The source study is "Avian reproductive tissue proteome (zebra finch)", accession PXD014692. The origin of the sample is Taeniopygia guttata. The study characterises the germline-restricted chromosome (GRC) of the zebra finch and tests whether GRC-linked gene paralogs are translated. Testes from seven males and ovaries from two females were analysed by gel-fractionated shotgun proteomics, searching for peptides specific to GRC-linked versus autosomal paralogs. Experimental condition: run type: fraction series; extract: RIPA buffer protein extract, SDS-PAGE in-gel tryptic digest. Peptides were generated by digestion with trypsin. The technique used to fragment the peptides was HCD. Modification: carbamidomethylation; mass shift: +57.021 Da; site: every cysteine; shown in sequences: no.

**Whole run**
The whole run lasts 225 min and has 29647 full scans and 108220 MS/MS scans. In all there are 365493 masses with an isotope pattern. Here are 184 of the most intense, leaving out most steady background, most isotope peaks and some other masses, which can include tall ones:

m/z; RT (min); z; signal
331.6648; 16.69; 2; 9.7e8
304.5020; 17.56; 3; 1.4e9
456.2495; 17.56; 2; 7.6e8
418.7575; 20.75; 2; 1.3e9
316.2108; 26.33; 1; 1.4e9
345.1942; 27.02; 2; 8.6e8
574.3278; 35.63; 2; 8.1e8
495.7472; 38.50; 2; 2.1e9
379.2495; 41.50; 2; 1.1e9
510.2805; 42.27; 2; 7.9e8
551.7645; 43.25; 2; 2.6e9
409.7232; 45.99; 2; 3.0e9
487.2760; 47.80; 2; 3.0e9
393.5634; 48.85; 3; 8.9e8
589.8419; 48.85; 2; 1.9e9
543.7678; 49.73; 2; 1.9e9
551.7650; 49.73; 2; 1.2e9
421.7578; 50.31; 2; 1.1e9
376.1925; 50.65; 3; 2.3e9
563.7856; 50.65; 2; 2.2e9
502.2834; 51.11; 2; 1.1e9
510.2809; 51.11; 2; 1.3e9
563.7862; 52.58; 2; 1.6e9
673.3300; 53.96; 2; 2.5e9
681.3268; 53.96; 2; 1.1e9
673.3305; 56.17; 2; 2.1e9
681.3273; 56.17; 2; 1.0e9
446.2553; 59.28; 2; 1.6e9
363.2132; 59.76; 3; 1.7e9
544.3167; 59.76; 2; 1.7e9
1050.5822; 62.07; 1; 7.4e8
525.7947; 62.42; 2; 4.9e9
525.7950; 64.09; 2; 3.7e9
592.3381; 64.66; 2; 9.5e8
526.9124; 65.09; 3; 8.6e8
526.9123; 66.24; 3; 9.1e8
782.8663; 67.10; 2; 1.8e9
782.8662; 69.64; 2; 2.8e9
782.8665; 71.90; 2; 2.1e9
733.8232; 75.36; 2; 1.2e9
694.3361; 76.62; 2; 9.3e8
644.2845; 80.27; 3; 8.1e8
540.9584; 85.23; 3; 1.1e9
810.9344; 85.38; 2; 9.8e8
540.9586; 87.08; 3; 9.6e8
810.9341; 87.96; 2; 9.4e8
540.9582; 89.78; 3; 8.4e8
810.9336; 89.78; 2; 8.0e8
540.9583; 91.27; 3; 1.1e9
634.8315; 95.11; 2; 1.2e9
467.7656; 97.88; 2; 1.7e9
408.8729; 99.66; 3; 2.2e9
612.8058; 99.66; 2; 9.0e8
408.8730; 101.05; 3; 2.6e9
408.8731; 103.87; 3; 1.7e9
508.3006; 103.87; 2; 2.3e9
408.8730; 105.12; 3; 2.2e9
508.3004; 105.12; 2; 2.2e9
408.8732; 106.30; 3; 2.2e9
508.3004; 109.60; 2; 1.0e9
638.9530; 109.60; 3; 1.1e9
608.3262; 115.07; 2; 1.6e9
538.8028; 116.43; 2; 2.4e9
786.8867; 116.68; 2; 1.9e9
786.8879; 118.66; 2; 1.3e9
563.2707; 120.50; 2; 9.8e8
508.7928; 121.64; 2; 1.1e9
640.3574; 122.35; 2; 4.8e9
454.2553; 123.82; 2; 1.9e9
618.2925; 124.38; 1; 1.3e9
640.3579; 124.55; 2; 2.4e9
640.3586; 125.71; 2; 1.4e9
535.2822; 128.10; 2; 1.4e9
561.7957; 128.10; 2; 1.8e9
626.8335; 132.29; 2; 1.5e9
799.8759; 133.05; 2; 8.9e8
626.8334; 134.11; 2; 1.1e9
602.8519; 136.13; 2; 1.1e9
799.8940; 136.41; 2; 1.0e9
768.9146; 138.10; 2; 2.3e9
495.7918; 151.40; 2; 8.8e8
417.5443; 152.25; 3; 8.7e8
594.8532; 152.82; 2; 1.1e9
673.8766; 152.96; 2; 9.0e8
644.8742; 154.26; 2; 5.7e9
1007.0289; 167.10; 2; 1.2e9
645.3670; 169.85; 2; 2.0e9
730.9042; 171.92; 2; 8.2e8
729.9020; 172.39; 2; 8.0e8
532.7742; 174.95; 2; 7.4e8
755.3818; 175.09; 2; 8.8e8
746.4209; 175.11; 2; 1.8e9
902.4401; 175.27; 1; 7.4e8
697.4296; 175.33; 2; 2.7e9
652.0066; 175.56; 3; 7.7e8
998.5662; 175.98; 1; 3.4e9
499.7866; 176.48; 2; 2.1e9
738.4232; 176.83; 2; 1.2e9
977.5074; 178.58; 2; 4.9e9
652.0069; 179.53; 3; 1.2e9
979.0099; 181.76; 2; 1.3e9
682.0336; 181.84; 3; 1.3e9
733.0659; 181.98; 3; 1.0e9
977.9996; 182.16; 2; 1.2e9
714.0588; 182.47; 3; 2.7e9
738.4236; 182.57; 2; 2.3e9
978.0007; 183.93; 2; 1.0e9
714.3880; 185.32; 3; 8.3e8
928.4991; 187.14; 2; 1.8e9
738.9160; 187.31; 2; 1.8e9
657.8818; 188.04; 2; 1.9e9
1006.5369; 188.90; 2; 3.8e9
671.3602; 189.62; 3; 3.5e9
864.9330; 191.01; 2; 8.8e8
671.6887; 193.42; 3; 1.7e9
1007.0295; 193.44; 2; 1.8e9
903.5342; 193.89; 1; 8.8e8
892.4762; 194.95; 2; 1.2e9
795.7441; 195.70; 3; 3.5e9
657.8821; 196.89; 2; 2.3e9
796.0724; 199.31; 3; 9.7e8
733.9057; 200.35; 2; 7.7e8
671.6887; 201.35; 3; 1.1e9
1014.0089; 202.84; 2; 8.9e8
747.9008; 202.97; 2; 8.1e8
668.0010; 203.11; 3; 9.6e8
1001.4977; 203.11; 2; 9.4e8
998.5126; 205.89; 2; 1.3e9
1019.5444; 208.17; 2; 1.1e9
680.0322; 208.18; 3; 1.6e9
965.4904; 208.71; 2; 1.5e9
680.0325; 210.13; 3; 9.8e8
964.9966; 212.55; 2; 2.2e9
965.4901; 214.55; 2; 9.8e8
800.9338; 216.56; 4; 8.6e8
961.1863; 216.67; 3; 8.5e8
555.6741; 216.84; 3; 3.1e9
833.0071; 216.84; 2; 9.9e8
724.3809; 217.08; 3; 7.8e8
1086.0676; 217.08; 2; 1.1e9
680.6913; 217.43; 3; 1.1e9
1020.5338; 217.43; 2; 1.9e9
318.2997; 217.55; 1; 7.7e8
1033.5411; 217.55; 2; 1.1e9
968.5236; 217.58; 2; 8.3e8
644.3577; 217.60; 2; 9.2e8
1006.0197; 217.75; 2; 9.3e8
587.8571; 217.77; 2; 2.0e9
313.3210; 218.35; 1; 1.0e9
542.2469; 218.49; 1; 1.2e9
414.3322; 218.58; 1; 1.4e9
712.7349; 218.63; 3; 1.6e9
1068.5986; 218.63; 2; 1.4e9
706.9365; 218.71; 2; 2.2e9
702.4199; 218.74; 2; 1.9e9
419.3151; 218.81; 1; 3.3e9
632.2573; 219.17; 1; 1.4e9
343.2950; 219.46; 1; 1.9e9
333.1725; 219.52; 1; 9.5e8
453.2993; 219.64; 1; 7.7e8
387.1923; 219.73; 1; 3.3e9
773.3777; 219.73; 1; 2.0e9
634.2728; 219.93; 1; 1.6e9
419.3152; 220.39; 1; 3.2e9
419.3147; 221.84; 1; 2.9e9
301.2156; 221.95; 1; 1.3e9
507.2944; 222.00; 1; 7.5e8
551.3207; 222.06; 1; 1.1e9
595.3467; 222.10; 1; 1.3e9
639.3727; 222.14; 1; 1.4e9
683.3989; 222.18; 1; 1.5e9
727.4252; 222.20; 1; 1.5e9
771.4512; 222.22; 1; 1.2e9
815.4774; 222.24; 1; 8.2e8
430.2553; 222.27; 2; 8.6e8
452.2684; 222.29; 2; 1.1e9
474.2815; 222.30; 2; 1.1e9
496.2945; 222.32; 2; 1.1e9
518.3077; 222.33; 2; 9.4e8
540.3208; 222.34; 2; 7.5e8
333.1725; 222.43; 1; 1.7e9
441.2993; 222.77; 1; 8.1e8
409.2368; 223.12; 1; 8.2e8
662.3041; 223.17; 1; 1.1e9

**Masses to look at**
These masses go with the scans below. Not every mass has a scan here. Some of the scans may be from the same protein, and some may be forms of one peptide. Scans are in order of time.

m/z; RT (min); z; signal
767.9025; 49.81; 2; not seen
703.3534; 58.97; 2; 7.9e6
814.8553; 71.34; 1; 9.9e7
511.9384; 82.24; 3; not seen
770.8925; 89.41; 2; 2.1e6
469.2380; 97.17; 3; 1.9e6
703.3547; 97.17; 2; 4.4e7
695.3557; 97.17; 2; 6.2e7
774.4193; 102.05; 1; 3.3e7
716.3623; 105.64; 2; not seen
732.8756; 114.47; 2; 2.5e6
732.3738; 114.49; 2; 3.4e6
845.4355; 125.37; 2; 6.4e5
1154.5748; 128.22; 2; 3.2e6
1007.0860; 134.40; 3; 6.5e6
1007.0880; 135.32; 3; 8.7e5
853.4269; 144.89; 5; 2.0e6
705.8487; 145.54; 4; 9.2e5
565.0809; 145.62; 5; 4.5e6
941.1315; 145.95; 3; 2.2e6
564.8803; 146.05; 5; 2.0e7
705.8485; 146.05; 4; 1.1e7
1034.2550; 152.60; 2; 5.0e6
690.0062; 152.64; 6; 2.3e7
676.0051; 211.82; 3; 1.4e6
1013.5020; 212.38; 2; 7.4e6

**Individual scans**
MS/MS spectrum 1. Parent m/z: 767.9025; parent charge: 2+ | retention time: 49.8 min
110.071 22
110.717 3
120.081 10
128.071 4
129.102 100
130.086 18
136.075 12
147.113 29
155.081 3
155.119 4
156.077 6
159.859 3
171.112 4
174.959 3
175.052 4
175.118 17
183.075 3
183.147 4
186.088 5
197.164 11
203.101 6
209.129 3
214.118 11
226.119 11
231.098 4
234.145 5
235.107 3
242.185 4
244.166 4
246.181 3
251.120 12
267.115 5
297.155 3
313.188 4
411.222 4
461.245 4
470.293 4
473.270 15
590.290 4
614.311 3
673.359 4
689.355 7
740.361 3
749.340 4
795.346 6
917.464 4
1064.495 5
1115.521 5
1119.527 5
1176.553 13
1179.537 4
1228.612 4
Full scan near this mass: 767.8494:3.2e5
Rank 1: KILDM(+15.99)EVVEGSAAR picked at isotope +1, probability 90%
Labelled peaks: 175.118 y(1) | 461.245 y(5) | 590.290 y(6) | 689.355 y(7) | 917.464 y(9) | 1064.495 y(10) | 242.185 b(2) | 470.293 b(4) | 1115.521 y(11)-CH4SO | 1228.612 y(12)-CH4SO

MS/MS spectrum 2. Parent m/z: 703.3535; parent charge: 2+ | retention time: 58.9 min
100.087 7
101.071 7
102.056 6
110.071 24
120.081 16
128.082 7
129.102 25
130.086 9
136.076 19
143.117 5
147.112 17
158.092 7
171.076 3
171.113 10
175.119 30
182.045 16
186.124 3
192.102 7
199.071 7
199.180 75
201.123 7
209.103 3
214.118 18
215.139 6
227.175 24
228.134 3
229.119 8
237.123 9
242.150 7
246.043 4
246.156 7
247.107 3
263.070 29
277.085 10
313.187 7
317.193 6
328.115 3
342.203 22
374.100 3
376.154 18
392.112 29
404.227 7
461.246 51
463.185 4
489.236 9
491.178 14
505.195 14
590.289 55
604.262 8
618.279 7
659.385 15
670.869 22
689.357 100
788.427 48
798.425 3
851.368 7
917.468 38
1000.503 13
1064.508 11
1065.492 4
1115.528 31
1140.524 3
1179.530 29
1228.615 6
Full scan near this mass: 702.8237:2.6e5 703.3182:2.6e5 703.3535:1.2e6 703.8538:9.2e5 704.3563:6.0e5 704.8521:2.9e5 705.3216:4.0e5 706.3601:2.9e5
Rank 1: ILDM(+15.99)EVVEGSAAR, probability 99%
Labelled peaks: 175.119 y(1) | 246.156 y(2) | 317.193 y(3) | 404.227 y(4) | 461.246 y(5) | 590.289 y(6) | 689.357 y(7) | 788.427 y(8) | 917.468 y(9) | 1064.508 y(10) | 1179.530 y(11) | 227.175 b(2) | 342.203 b(3) | 489.236 b(4) | 618.279 b(5) | 158.092 y(1)-NH3 | 1000.503 y(10)-CH4SO | 1115.528 y(11)-CH4SO | 1228.615 y(12)-CH4SO | 199.180 a(2) | 201.123 internal LD-CO | 229.119 internal LD | 263.070 internal DM(+15.99) | 277.085 internal M(+15.99)E | 374.100 internal DM(+15.99)E-H2O | 376.154 internal LDM(+15.99) | 392.112 internal DM(+15.99)E | 491.178 internal DM(+15.99)EV | 505.195 internal LDM(+15.99)E | 102.056 imm. E

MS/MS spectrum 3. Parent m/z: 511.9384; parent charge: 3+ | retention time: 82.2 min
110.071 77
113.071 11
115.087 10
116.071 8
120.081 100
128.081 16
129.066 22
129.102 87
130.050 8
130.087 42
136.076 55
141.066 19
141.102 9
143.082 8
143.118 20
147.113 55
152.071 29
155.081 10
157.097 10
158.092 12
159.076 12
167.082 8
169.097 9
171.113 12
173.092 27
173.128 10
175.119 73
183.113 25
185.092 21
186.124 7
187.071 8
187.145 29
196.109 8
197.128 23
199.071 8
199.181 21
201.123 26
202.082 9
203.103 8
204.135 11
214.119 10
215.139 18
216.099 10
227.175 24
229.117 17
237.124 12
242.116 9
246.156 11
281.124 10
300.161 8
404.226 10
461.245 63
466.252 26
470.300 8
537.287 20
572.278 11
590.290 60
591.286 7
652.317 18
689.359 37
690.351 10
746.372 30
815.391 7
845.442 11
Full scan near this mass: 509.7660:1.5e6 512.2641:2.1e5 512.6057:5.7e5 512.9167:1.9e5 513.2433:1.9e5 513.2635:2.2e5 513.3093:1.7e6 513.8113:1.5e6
Relative to scan 2, the neutral mass is about 128.10 Da heavier. Shared peaks include scan 2's y(1), y(2), y(4), y(5), y(6) and y(7). Moved by the same mass: scan 2's b(3) to 470.300 (b(4) here), b(5) to 746.372 (b(6) here).
Rank 1: KILDM(+15.99)EVVEGSAAR, probability 99%
Labelled peaks: 175.119 y(1) | 246.156 y(2) | 404.226 y(4) | 461.245 y(5) | 590.290 y(6) | 689.359 y(7) | 470.300 b(4) | 746.372 b(6) | 845.442 b(7) | 537.287 b(9)^2 | 158.092 y(1)-NH3 | 572.278 y(6)-H2O | 216.099 internal GSA

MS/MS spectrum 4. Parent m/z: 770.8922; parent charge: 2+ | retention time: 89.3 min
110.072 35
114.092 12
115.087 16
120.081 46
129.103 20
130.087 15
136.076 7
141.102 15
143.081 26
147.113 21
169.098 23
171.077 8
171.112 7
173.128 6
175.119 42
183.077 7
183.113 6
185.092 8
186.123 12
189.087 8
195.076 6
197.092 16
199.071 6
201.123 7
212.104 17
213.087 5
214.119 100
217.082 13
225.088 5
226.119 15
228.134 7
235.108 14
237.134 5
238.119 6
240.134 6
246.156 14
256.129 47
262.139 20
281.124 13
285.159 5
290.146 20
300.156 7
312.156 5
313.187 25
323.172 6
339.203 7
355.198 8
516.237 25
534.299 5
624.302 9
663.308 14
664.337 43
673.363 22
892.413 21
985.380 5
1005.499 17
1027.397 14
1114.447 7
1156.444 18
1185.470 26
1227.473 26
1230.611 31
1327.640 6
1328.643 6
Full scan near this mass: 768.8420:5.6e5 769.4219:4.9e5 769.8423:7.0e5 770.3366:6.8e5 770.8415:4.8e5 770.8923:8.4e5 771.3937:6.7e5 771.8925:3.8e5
Rank 1: AAAPPQITQFPEDR, probability 99%
Labelled peaks: 175.119 y(1) | 290.146 y(2) | 516.237 y(4) | 663.308 y(5) | 892.413 y(7) | 1005.499 y(8) | 1230.611 y(10) | 664.337 y(11)^2 | 143.081 b(2) | 214.119 b(3) | 115.087 a(2) | 186.123 a(3) | 141.102 internal AP-CO | 169.098 internal AP | 226.119 internal PQ | 240.134 internal AAP | 323.172 internal PPQ | 339.203 internal PQI | 120.081 imm. F

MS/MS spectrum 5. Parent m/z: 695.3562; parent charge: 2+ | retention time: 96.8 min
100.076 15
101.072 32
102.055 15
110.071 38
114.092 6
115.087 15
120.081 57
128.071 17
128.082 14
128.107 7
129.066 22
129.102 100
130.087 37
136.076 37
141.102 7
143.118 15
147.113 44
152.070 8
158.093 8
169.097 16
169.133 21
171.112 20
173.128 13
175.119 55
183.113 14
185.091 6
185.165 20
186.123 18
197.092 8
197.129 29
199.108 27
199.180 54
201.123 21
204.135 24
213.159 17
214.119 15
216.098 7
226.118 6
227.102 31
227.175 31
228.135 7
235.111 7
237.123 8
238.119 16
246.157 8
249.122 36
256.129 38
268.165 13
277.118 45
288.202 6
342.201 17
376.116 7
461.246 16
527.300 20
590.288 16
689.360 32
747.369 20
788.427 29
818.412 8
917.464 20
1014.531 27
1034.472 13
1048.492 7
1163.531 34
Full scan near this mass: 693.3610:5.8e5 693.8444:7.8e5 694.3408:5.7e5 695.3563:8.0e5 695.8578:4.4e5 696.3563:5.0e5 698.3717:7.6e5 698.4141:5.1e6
Against scan 2, the neutral mass is about 15.99 Da lighter. Recurring here: scan 2's b(3), y(1), y(2), y(5), y(6), y(7), y(8) and y(9). Moved by the same mass: scan 2's y(10) to 1048.492, y(11) to 1163.531.
Rank 1: ILDMEVVEGSAAR, probability 99%
Labelled peaks: 175.119 y(1) | 246.157 y(2) | 461.246 y(5) | 590.288 y(6) | 689.360 y(7) | 788.427 y(8) | 917.464 y(9) | 1048.492 y(10) | 1163.531 y(11) | 227.175 b(2) | 342.201 b(3) | 158.093 y(1)-NH3 | 199.180 a(2) | 216.098 internal GSA | 376.116 internal DME | 102.055 imm. E

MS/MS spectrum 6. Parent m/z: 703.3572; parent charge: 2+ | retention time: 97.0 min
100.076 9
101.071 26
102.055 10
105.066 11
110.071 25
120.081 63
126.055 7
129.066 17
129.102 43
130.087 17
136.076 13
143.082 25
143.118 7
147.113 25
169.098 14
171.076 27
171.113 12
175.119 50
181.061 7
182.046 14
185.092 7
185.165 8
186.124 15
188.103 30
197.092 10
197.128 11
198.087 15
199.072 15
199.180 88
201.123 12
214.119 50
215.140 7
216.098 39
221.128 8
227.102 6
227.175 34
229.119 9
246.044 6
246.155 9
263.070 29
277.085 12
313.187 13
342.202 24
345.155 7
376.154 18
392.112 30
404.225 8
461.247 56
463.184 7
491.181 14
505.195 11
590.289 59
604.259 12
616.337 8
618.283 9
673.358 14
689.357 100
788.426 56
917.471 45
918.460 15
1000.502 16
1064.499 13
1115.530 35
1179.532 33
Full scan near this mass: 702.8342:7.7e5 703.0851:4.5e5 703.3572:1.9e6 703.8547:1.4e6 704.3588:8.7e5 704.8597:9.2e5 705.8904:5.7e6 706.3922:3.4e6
The same precursor as scan 2, but 38 min later. Recurring here: scan 2's y(4), y(5), y(6), y(7), y(8), y(9), y(10) and y(11).
Rank 1: ILDM(+15.99)EVVEGSAAR, probability 99%
Labelled peaks: 175.119 y(1) | 246.155 y(2) | 404.225 y(4) | 461.247 y(5) | 590.289 y(6) | 689.357 y(7) | 788.426 y(8) | 917.471 y(9) | 1064.499 y(10) | 1179.532 y(11) | 227.175 b(2) | 342.202 b(3) | 618.283 b(5) | 1000.502 y(10)-CH4SO | 1115.530 y(11)-CH4SO | 199.180 a(2) | 143.082 internal AA | 198.087 internal GSA-H2O | 201.123 internal LD-CO | 216.098 internal GSA | 229.119 internal LD | 263.070 internal DM(+15.99) | 277.085 internal M(+15.99)E | 376.154 internal LDM(+15.99) | 392.112 internal DM(+15.99)E | 491.181 internal DM(+15.99)EV | 505.195 internal LDM(+15.99)E | 102.055 imm. E

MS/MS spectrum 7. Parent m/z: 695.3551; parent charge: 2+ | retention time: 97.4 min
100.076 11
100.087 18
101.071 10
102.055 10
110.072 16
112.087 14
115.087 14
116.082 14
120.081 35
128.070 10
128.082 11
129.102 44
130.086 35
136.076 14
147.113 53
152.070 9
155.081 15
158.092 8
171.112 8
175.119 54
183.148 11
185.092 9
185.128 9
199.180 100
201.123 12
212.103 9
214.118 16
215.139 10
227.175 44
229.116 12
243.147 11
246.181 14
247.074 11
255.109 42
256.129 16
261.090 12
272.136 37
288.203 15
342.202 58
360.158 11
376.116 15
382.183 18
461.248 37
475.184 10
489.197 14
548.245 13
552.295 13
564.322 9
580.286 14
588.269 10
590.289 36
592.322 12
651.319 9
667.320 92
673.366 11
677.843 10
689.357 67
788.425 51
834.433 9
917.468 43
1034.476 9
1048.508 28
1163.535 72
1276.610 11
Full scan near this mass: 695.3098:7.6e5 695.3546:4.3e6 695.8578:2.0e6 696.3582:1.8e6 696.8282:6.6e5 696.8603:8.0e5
Same precursor as scan 5. The peaks in common include that scan's y(1), y(5), y(6), y(7), y(8), y(9), y(10) and y(11).
Rank 1: ILDMEVVEGSAAR, probability 99%
Labelled peaks: 175.119 y(1) | 461.248 y(5) | 590.289 y(6) | 689.357 y(7) | 788.425 y(8) | 917.468 y(9) | 1048.508 y(10) | 1163.535 y(11) | 1276.610 y(12) | 227.175 b(2) | 342.202 b(3) | 158.092 y(1)-NH3 | 199.180 a(2) | 201.123 internal LD-CO | 229.116 internal LD | 247.074 internal DM | 261.090 internal ME | 360.158 internal LDM | 376.116 internal DME | 475.184 internal DMEV | 102.055 imm. E | 112.087 imm. R-NH3

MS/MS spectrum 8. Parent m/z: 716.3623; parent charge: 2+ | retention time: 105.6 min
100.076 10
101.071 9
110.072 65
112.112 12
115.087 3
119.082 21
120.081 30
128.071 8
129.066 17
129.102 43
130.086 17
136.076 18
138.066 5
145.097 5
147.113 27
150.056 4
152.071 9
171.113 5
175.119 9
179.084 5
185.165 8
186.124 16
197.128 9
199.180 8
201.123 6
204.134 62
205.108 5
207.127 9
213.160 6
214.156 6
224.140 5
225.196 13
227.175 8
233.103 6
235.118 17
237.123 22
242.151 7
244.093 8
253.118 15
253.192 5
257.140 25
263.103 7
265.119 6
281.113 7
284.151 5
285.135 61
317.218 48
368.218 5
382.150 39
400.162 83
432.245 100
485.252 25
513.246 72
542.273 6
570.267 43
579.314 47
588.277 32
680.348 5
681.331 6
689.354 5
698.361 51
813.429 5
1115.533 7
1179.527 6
Rank 1: (+26.02)-ILDM(+15.99)EVVEGSAAR, probability 15%; VPRDM(+15.99)DDAKALGK, probability 15%; none of these, probability 70%
Labelled peaks, assuming the first: 175.119 y(1) | 689.354 y(7) | 1179.527 y(11) | 253.192 b(2) | 368.218 b(3) | 1115.533 b(10) | 112.112 a(1) | 225.196 a(2)

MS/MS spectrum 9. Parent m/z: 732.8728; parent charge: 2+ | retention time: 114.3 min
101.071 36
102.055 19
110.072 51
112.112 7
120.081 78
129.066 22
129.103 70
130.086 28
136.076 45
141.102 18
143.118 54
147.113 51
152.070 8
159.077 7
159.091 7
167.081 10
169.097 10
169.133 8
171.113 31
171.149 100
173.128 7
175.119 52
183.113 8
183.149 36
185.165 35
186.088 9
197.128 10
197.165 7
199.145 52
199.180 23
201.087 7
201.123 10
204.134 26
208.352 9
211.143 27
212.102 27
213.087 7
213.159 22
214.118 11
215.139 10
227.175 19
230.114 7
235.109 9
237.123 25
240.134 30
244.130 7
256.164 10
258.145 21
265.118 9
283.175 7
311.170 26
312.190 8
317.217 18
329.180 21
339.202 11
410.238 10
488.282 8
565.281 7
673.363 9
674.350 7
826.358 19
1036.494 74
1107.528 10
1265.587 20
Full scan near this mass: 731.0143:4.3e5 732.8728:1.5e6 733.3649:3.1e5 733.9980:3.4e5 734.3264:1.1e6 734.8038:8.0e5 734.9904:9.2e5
Rank 1: VVGTAPITCTWMK picked at isotope +1, probability 99%
Labelled peaks: 147.113 y(1) | 565.281 y(4) | 826.358 y(6) | 1036.494 y(8) | 1107.528 y(9) | 1265.587 y(11) | 199.145 b(2) | 256.164 b(3) | 129.103 y(1)-H2O | 130.086 y(1)-NH3 | 339.202 b(4)-H2O | 410.238 b(5)-H2O | 171.149 a(2) | 212.102 internal GTA-H2O | 230.114 internal GTA | 240.134 internal VGT-H2O | 258.145 internal VGT | 312.190 internal PIT | 329.180 internal VGTA | 159.091 imm. W

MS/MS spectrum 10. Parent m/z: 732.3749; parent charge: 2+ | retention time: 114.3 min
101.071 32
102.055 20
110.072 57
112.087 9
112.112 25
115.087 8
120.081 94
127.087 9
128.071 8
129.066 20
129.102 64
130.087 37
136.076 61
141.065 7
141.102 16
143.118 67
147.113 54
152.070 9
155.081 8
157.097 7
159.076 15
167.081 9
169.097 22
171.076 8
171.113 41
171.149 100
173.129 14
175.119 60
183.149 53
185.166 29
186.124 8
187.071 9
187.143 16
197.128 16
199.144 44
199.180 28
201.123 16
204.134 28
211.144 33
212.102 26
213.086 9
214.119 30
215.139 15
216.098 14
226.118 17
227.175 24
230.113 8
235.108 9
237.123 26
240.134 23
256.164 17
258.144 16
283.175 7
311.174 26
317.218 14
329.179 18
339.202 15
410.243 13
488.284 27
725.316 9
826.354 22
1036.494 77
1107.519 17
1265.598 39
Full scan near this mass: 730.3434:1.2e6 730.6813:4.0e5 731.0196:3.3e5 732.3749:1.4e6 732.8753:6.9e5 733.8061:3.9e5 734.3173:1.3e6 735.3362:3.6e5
Rank 1: VVGTAPITCTWMK, probability 99%
Labelled peaks: 147.113 y(1) | 725.316 y(5) | 826.354 y(6) | 1036.494 y(8) | 1107.519 y(9) | 1265.598 y(11) | 199.144 b(2) | 256.164 b(3) | 129.102 y(1)-H2O | 130.087 y(1)-NH3 | 339.202 b(4)-H2O | 410.243 b(5)-H2O | 171.149 a(2) | 212.102 internal GTA-H2O | 230.113 internal GTA | 240.134 internal VGT-H2O | 258.144 internal VGT | 329.179 internal VGTA

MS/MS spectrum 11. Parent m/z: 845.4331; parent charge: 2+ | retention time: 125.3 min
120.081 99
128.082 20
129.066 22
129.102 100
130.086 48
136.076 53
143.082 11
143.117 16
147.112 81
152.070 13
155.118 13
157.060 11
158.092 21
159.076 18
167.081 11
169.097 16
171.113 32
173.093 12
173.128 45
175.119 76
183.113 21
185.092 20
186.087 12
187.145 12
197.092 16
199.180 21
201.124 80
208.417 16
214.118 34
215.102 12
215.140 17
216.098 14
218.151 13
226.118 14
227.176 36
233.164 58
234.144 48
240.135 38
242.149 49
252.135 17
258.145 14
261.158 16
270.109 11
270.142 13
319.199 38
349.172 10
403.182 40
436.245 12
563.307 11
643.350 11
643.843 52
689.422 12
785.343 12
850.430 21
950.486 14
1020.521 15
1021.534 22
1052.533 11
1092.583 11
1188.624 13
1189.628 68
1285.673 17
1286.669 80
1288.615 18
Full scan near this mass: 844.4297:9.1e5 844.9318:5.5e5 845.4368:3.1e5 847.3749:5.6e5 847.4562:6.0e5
Rank 1: ISSDPPAAVTWTLDSK picked at isotope +2, probability 99%
Labelled peaks: 147.112 y(1) | 234.144 y(2) | 349.172 y(3) | 563.307 y(5) | 850.430 y(7) | 1020.521 y(9) | 1188.624 y(11) | 1285.673 y(12) | 643.350 y(12)^2 | 201.124 b(2) | 403.182 b(4) | 129.102 y(1)-H2O | 130.086 y(1)-NH3 | 183.113 b(2)-H2O | 270.142 b(3)-H2O | 173.128 a(2) | 240.135 internal PAA | 242.149 internal AAV | 1189.628 y(11) 13C | 1286.669 y(12) 13C

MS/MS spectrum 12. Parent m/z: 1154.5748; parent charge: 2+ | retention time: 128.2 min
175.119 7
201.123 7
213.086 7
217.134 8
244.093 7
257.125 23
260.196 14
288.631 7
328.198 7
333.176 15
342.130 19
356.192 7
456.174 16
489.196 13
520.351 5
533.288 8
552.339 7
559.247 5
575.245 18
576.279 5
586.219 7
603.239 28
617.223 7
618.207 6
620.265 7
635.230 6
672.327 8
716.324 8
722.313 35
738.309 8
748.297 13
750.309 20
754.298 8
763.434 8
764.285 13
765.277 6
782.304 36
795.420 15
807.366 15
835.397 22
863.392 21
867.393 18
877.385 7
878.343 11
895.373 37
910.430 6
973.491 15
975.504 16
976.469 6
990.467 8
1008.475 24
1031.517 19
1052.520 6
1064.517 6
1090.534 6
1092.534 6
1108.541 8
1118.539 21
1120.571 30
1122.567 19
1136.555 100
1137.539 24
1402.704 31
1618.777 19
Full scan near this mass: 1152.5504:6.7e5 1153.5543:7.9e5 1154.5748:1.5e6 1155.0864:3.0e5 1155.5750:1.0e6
Rank 1: AANVYGISEPSQESELVTVGEK picked at isotope +1, probability 90%
Labelled peaks: 333.176 y(3) | 533.288 y(5) | 1402.704 y(13) | 1618.777 y(15) | 976.469 y(18)^2 | 1118.539 y(21)^2 | 257.125 b(3) | 356.192 b(4) | 576.279 b(6) | 559.247 b(6)-NH3 | 672.327 b(7)-NH3 | 328.198 a(4)

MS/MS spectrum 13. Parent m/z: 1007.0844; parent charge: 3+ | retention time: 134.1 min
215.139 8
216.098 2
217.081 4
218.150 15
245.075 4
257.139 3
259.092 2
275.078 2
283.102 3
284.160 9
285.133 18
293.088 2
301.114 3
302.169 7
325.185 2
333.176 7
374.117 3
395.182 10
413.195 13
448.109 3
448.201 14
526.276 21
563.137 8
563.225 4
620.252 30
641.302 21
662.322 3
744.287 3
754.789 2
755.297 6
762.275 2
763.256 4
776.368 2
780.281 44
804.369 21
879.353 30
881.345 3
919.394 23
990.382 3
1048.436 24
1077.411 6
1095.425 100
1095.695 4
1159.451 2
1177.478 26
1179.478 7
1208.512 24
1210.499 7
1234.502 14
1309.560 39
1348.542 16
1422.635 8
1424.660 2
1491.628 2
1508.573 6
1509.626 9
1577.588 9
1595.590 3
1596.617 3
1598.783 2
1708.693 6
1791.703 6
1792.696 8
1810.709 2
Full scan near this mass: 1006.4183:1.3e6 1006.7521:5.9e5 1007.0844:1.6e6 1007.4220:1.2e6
Rank 1: HFQIDYDEEGNCSLTISEVCGDDDAK picked at isotope +2, probability 99%
Labelled peaks: 218.150 y(2) | 333.176 y(3) | 448.201 y(4) | 563.225 y(5) | 620.252 y(6) | 780.281 y(7) | 879.353 y(8) | 1095.425 y(10) | 1208.512 y(11) | 1309.560 y(12) | 1422.635 y(13) | 285.133 b(2) | 413.195 b(3) | 526.276 b(4) | 641.302 b(5) | 804.369 b(6) | 919.394 b(7) | 1048.436 b(8) | 1177.478 b(9) | 1234.502 b(10) | 1348.542 b(11) | 1508.573 b(12) | 754.789 b(12)^2 | 1595.590 b(13) | 1708.693 b(14) | 762.275 y(7)-H2O | 763.256 y(7)-NH3 | 990.382 y(9)-H2O | 1077.411 y(10)-H2O | 395.182 b(3)-H2O | 1577.588 b(13)-H2O | 1791.703 b(15)-H2O | 1792.696 b(15)-NH3 | 257.139 a(2) | 776.368 a(6) | 215.139 internal LT | 217.081 internal SE | 245.075 internal DE | 259.092 internal EE | 275.078 internal NC | 283.102 internal EGN-H2O | 284.160 internal SLT-H2O | 301.114 internal EGN | 302.169 internal SLT | 374.117 internal DEE | 755.297 b(12)^2 13C

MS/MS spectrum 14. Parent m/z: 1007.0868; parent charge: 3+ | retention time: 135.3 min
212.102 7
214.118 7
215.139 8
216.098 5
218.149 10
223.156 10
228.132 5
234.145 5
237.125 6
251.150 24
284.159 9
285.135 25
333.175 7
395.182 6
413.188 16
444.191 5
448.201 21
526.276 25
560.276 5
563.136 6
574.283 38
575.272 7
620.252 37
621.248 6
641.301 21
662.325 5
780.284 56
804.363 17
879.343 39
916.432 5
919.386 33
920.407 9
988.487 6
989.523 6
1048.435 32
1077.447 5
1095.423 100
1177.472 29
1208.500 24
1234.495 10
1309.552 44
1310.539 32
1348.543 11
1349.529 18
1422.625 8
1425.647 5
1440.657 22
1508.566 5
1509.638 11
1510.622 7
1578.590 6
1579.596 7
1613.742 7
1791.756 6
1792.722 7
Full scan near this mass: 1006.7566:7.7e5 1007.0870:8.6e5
Rank 1: HFQIDYDEEGNCSLTISEVCGDDDAK picked at isotope +2, probability 95%
Labelled peaks: 218.149 y(2) | 333.175 y(3) | 448.201 y(4) | 620.252 y(6) | 780.284 y(7) | 879.343 y(8) | 1095.423 y(10) | 1208.500 y(11) | 1309.552 y(12) | 1422.625 y(13) | 285.135 b(2) | 413.188 b(3) | 526.276 b(4) | 641.301 b(5) | 804.363 b(6) | 919.386 b(7) | 1048.435 b(8) | 1177.472 b(9) | 1234.495 b(10) | 1348.543 b(11) | 1508.566 b(12) | 395.182 b(3)-H2O | 1578.590 b(13)-NH3 | 1792.722 b(15)-NH3 | 215.139 internal LT | 1579.596 b(13)-NH3 13C

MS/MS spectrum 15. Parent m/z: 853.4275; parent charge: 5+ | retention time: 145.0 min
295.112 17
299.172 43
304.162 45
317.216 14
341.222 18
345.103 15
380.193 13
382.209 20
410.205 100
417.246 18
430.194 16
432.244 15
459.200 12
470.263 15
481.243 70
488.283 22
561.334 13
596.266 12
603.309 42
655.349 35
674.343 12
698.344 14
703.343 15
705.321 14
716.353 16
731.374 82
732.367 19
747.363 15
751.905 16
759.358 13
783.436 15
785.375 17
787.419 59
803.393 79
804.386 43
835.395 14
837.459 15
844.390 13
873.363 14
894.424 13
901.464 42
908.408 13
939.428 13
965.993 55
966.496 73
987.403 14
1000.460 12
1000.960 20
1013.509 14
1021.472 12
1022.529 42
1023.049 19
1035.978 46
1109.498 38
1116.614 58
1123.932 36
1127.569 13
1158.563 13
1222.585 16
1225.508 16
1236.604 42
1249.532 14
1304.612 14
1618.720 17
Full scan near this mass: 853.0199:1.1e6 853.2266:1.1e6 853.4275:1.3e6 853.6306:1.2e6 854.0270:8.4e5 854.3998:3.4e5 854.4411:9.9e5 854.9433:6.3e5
Rank 1: KASGSSPTSPINADKAENEDAFLEEVAEEKPHVKPYFTK picked at isotope +2, probability 90%
Labelled peaks: 655.349 y(5) | 783.436 y(6) | 1116.614 y(9) | 751.905 y(12)^2 | 787.419 y(13)^2 | 901.464 y(15)^2 | 965.993 y(16)^2 | 1022.529 y(17)^2 | 716.353 b(8) | 803.393 b(9) | 1013.509 b(11) | 1127.569 b(12) | 481.243 b(15)^3 | 1000.460 b(20)^2 | 1035.978 b(21)^2 | 1109.498 b(22)^2 | 698.344 b(8)-H2O | 785.375 b(9)-H2O | 299.172 internal INA | 488.283 internal VKPY | 966.496 y(16)^2 13C | 1000.960 b(20)^2 13C

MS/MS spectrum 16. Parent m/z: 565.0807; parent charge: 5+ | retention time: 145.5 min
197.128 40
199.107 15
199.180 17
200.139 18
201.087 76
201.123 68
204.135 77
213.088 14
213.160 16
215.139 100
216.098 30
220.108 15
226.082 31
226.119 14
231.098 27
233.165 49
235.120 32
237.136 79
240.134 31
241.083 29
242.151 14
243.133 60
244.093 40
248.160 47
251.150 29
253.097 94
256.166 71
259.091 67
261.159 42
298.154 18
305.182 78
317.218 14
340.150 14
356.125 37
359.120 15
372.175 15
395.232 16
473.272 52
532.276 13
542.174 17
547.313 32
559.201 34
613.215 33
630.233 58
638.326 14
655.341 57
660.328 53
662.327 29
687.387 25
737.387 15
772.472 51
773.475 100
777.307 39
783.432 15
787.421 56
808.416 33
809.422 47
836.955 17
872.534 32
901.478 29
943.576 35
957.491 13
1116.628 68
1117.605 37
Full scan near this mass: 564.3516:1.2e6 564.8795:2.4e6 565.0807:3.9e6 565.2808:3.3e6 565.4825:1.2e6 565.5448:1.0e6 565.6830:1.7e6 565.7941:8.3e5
Rank 1: AENEDAFLEEVAEEKPHVKPYFTK picked at isotope +1, probability 99%
Labelled peaks: 248.160 y(2) | 395.232 y(3) | 655.341 y(5) | 783.432 y(6) | 1116.628 y(9) | 687.387 y(11)^2 | 787.421 y(13)^2 | 836.955 y(14)^2 | 901.478 y(15)^2 | 201.087 b(2) | 559.201 b(5) | 630.233 b(6) | 777.307 b(7) | 638.326 y(5)-NH3 | 957.491 y(16)-NH3^2 | 542.174 b(5)-NH3 | 613.215 b(6)-NH3 | 359.120 internal NED | 372.175 internal LEE

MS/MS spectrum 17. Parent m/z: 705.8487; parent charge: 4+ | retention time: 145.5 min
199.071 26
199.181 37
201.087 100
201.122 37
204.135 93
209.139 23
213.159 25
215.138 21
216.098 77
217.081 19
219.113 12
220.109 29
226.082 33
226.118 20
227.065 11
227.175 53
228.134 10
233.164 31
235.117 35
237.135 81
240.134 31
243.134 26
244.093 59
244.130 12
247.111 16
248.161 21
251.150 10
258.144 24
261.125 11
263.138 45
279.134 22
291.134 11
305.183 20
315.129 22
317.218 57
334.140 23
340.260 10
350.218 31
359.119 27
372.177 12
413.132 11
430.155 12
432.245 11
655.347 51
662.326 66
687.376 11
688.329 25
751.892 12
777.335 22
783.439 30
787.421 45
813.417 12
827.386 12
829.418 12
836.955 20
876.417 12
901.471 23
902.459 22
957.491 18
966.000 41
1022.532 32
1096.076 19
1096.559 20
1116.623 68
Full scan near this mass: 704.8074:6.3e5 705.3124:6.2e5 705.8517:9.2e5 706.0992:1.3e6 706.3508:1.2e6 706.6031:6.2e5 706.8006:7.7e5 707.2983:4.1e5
Rank 1: AENEDAFLEEVAEEKPHVKPYFTK, probability 99%
Labelled peaks: 248.161 y(2) | 655.347 y(5) | 783.439 y(6) | 1116.623 y(9) | 687.376 y(11)^2 | 751.892 y(12)^2 | 787.421 y(13)^2 | 836.955 y(14)^2 | 901.471 y(15)^2 | 966.000 y(16)^2 | 1022.532 y(17)^2 | 1096.076 y(18)^2 | 201.087 b(2) | 315.129 b(3) | 957.491 y(16)-NH3^2 | 334.140 internal DAF | 359.119 internal NED | 372.177 internal LEE | 430.155 internal NEDA

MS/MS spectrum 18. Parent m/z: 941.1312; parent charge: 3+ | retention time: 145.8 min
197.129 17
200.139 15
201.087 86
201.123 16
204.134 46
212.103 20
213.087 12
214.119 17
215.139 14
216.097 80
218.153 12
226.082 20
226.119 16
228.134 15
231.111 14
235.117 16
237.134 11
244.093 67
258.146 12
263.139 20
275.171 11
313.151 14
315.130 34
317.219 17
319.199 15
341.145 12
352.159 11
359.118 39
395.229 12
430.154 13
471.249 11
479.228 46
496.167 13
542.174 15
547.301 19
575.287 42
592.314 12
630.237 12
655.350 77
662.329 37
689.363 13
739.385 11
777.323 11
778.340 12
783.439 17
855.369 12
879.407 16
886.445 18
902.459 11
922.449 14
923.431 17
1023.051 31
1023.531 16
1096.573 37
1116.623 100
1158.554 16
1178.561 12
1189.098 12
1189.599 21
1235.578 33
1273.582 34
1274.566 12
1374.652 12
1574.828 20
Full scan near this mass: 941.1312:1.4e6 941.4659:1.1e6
Rank 1: AENEDAFLEEVAEEKPHVKPYFTK picked at isotope +1, probability 90%
Labelled peaks: 395.229 y(3) | 655.350 y(5) | 783.439 y(6) | 1116.623 y(9) | 1189.098 y(20)^2 | 201.087 b(2) | 315.130 b(3) | 630.237 b(6) | 542.174 b(5)-NH3 | 359.118 internal NED | 430.154 internal NEDA | 471.249 internal LEEV | 1189.599 y(20)^2 13C

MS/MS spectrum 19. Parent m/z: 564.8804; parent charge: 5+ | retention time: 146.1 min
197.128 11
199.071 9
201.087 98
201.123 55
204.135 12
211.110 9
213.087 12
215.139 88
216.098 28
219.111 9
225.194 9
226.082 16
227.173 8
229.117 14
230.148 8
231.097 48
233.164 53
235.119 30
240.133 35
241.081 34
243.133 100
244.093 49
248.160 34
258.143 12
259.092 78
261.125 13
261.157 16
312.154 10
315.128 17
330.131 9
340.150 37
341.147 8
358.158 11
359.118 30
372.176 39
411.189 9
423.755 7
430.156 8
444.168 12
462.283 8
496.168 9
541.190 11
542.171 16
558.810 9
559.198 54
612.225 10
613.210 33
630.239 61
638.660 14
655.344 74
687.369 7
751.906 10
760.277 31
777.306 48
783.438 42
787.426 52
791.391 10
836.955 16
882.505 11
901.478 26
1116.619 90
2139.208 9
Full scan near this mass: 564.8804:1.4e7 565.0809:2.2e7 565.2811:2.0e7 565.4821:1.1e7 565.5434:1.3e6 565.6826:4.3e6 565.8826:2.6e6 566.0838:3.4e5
Same neutral mass as scan 17, at another charge. Shared peaks include that scan's y(2), y(5), y(6), y(9), y(12)^2, y(13)^2, y(14)^2 and y(15)^2.
Rank 1: AENEDAFLEEVAEEKPHVKPYFTK, probability 99%
Labelled peaks: 248.160 y(2) | 655.344 y(5) | 783.438 y(6) | 882.505 y(7) | 1116.619 y(9) | 558.810 y(9)^2 | 751.906 y(12)^2 | 787.426 y(13)^2 | 836.955 y(14)^2 | 901.478 y(15)^2 | 201.087 b(2) | 315.128 b(3) | 444.168 b(4) | 559.198 b(5) | 630.239 b(6) | 777.306 b(7) | 230.148 y(2)-H2O | 541.190 b(5)-H2O | 542.171 b(5)-NH3 | 612.225 b(6)-H2O | 613.210 b(6)-NH3 | 760.277 b(7)-NH3 | 201.123 internal EV-CO | 215.139 internal LE-CO | 216.098 internal EN-CO | 219.111 internal AF | 226.082 internal EN-H2O | 229.117 internal EV | 231.097 internal EE-CO | 233.164 internal FL-CO | 235.119 internal PH | 240.133 internal EK-H2O | 241.081 internal EE-H2O | 243.133 internal LE | 244.093 internal EN | 258.143 internal EK | 259.092 internal EE | 261.125 internal PY | 261.157 internal FL | 330.131 internal AEE | 340.150 internal EEV-H2O | 358.158 internal EEV | 359.118 internal NED | 372.176 internal LEE | 430.156 internal NEDA | 462.283 internal KPHV

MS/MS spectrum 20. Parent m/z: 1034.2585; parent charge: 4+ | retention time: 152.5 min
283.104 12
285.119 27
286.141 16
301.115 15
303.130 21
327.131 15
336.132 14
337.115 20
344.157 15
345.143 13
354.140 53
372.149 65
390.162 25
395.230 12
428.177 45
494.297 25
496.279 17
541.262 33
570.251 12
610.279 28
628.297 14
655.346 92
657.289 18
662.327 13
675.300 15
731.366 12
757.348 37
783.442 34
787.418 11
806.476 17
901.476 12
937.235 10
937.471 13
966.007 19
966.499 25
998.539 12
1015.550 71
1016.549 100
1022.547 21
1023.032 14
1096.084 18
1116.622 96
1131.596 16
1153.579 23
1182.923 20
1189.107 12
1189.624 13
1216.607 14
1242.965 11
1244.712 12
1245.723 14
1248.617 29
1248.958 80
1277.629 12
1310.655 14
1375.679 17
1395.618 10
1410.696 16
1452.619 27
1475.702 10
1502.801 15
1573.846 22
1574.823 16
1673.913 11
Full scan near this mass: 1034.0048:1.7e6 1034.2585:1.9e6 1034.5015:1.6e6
Rank 1: ASGSSPTSPINADKAENEDAFLEEVAEEKPHVKPYFTK picked at isotope +1, probability 85%; none of these, probability 15%
Labelled peaks: 395.230 y(3) | 655.346 y(5) | 783.442 y(6) | 1116.622 y(9) | 1244.712 y(10) | 1502.801 y(12) | 1573.846 y(13) | 787.418 y(13)^2 | 901.476 y(15)^2 | 966.007 y(16)^2 | 1022.547 y(17)^2 | 1096.084 y(18)^2 | 1131.596 y(19)^2 | 1189.107 y(20)^2 | 1310.655 y(22)^2 | 1410.696 y(24)^2 | 1153.579 y(30)^3 | 1248.617 y(33)^3 | 1277.629 y(34)^3 | 303.130 b(4) | 390.162 b(5) | 675.300 b(8) | 541.262 y(4)-NH3 | 285.119 b(4)-H2O | 372.149 b(5)-H2O | 570.251 b(7)-H2O | 657.289 b(8)-H2O | 286.141 internal SPT | 301.115 internal NAD | 496.279 internal PTSPI | 1245.723 y(10) 13C | 1248.958 y(33)^3 13C

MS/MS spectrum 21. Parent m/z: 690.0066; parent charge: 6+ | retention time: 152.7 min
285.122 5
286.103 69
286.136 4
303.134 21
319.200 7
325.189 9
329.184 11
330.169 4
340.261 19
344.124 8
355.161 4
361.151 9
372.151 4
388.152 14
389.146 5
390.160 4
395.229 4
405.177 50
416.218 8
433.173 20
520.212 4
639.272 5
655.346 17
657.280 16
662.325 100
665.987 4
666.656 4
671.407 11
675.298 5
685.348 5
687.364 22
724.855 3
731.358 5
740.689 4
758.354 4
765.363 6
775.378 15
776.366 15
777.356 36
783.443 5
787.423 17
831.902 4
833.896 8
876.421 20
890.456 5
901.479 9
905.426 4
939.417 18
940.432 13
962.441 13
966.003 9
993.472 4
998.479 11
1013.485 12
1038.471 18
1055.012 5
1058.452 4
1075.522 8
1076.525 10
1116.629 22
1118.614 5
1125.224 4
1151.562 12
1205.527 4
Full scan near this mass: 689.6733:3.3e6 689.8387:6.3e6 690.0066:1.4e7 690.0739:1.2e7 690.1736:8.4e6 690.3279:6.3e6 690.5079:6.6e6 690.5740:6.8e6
Rank 1: ASGSSPTSPINADKAENEDAFLEEVAEEKPHVKPYFTK picked at isotope +2, probability 70%; ASGSSPTSPINADKAEN(+0.98)EDAFLEEVAEEKPHVKPYFTK picked at isotope +1, probability 10%; ASGSSPTSPIN(+0.98)ADKAENEDAFLEEVAEEKPHVKPYFTK picked at isotope +1, probability 10%
Labelled peaks, assuming the first: 395.229 y(3) | 655.346 y(5) | 783.443 y(6) | 1116.629 y(9) | 787.423 y(13)^2 | 901.479 y(15)^2 | 966.003 y(16)^2 | 303.134 b(4) | 390.160 b(5) | 675.298 b(8) | 285.122 b(4)-H2O | 372.151 b(5)-H2O | 657.280 b(8)-H2O

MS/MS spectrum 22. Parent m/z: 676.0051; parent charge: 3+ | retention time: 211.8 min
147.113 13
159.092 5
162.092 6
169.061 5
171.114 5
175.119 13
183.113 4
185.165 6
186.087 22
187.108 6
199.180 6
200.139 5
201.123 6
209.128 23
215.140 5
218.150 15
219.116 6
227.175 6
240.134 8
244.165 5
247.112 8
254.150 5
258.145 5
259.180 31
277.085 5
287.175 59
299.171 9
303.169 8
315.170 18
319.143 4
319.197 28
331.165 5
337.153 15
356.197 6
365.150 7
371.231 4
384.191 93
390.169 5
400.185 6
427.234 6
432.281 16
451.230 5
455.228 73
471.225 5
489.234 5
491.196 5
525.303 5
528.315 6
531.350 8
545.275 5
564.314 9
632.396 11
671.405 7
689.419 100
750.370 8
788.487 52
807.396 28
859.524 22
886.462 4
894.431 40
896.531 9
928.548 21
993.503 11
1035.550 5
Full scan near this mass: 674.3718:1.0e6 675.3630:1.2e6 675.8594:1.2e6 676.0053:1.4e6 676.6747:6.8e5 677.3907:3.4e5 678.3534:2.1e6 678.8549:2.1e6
Rank 1: ANIVM(+15.99)VLEM(+15.99)VSGGELFER, probability 99%
Labelled peaks: 175.119 y(1) | 451.230 y(3) | 564.314 y(4) | 807.396 y(7) | 894.431 y(8) | 993.503 y(9) | 186.087 b(2) | 299.171 b(3) | 545.275 b(5) | 886.462 b(8) | 169.061 b(2)-NH3

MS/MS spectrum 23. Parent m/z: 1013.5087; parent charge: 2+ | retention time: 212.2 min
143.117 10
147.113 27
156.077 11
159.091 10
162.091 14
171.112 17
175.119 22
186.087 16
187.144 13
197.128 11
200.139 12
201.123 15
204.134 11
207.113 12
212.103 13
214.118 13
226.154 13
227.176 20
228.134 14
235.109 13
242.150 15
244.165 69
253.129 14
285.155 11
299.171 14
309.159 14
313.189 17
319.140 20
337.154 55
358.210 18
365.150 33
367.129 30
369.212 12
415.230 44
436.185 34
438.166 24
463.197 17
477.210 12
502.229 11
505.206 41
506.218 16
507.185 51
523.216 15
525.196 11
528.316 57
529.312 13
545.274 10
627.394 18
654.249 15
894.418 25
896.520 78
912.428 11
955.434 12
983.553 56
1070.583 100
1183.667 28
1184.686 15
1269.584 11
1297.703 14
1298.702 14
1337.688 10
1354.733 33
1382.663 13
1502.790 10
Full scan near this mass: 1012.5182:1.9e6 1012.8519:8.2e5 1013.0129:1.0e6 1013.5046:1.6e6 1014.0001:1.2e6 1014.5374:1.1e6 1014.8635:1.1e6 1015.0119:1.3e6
Same neutral mass as scan 22, at another charge and at about the same time. Shared peaks include scan 22's b(2), b(3), b(5) and y(1).
Rank 1: ANIVM(+15.99)VLEM(+15.99)VSGGELFER, probability 90%
Labelled peaks: 175.119 y(1) | 1269.584 y(11) | 1382.663 y(12) | 186.087 b(2) | 299.171 b(3) | 545.274 b(5)

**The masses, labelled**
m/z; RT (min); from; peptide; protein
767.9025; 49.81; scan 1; KILDM(+15.99)EVVEGSAAR picked at isotope +1; MYLK
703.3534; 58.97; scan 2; ILDM(+15.99)EVVEGSAAR; MYLK
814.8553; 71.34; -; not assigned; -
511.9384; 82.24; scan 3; KILDM(+15.99)EVVEGSAAR; MYLK
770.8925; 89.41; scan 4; AAAPPQITQFPEDR; MYLK
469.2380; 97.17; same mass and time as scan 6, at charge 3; ILDM(+15.99)EVVEGSAAR; MYLK
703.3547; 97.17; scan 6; ILDM(+15.99)EVVEGSAAR; MYLK
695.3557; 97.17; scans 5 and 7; ILDMEVVEGSAAR; MYLK
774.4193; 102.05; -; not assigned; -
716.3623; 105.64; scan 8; (+26.02)-ILDM(+15.99)EVVEGSAAR (only a guess); MYLK, if the peptide is right
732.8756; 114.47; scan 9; VVGTAPITCTWMK picked at isotope +1; MYLK
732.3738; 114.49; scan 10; VVGTAPITCTWMK; MYLK
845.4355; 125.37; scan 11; ISSDPPAAVTWTLDSK picked at isotope +2; MYLK
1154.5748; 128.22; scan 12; AANVYGISEPSQESELVTVGEK picked at isotope +1; MYLK
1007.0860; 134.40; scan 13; HFQIDYDEEGNCSLTISEVCGDDDAK picked at isotope +2; MYLK
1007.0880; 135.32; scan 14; HFQIDYDEEGNCSLTISEVCGDDDAK picked at isotope +2; MYLK
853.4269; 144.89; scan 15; KASGSSPTSPINADKAENEDAFLEEVAEEKPHVKPYFTK picked at isotope +2; MYLK
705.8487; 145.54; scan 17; AENEDAFLEEVAEEKPHVKPYFTK; MYLK
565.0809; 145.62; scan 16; AENEDAFLEEVAEEKPHVKPYFTK picked at isotope +1; MYLK
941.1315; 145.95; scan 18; AENEDAFLEEVAEEKPHVKPYFTK picked at isotope +1; MYLK
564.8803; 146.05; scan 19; AENEDAFLEEVAEEKPHVKPYFTK; MYLK
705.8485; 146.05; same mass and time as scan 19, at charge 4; AENEDAFLEEVAEEKPHVKPYFTK; MYLK
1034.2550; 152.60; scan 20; ASGSSPTSPINADKAENEDAFLEEVAEEKPHVKPYFTK picked at isotope +1; MYLK
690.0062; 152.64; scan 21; ASGSSPTSPINADKAENEDAFLEEVAEEKPHVKPYFTK picked at isotope +2 (uncertain); MYLK
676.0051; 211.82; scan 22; ANIVM(+15.99)VLEM(+15.99)VSGGELFER; MYLK
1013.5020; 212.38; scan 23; ANIVM(+15.99)VLEM(+15.99)VSGGELFER; MYLK

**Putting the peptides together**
- Scans 1, 2, 3, 4, 5, 6, 7, 9, 10, 11, 12, 13, 14, 15, 16, 17, 18, 19, 20, 21, 22 and 23: 11 peptides of Myosin light chain kinase, smooth muscle (MYLK, H0Z1F4). These scans cover residues 1156-1171, 1267-1280, 1294-1306, 1439-1460, 1566-1583, 1805-1857 and 1884-1909 of its 1948 residues. Scan 8 may belong here too.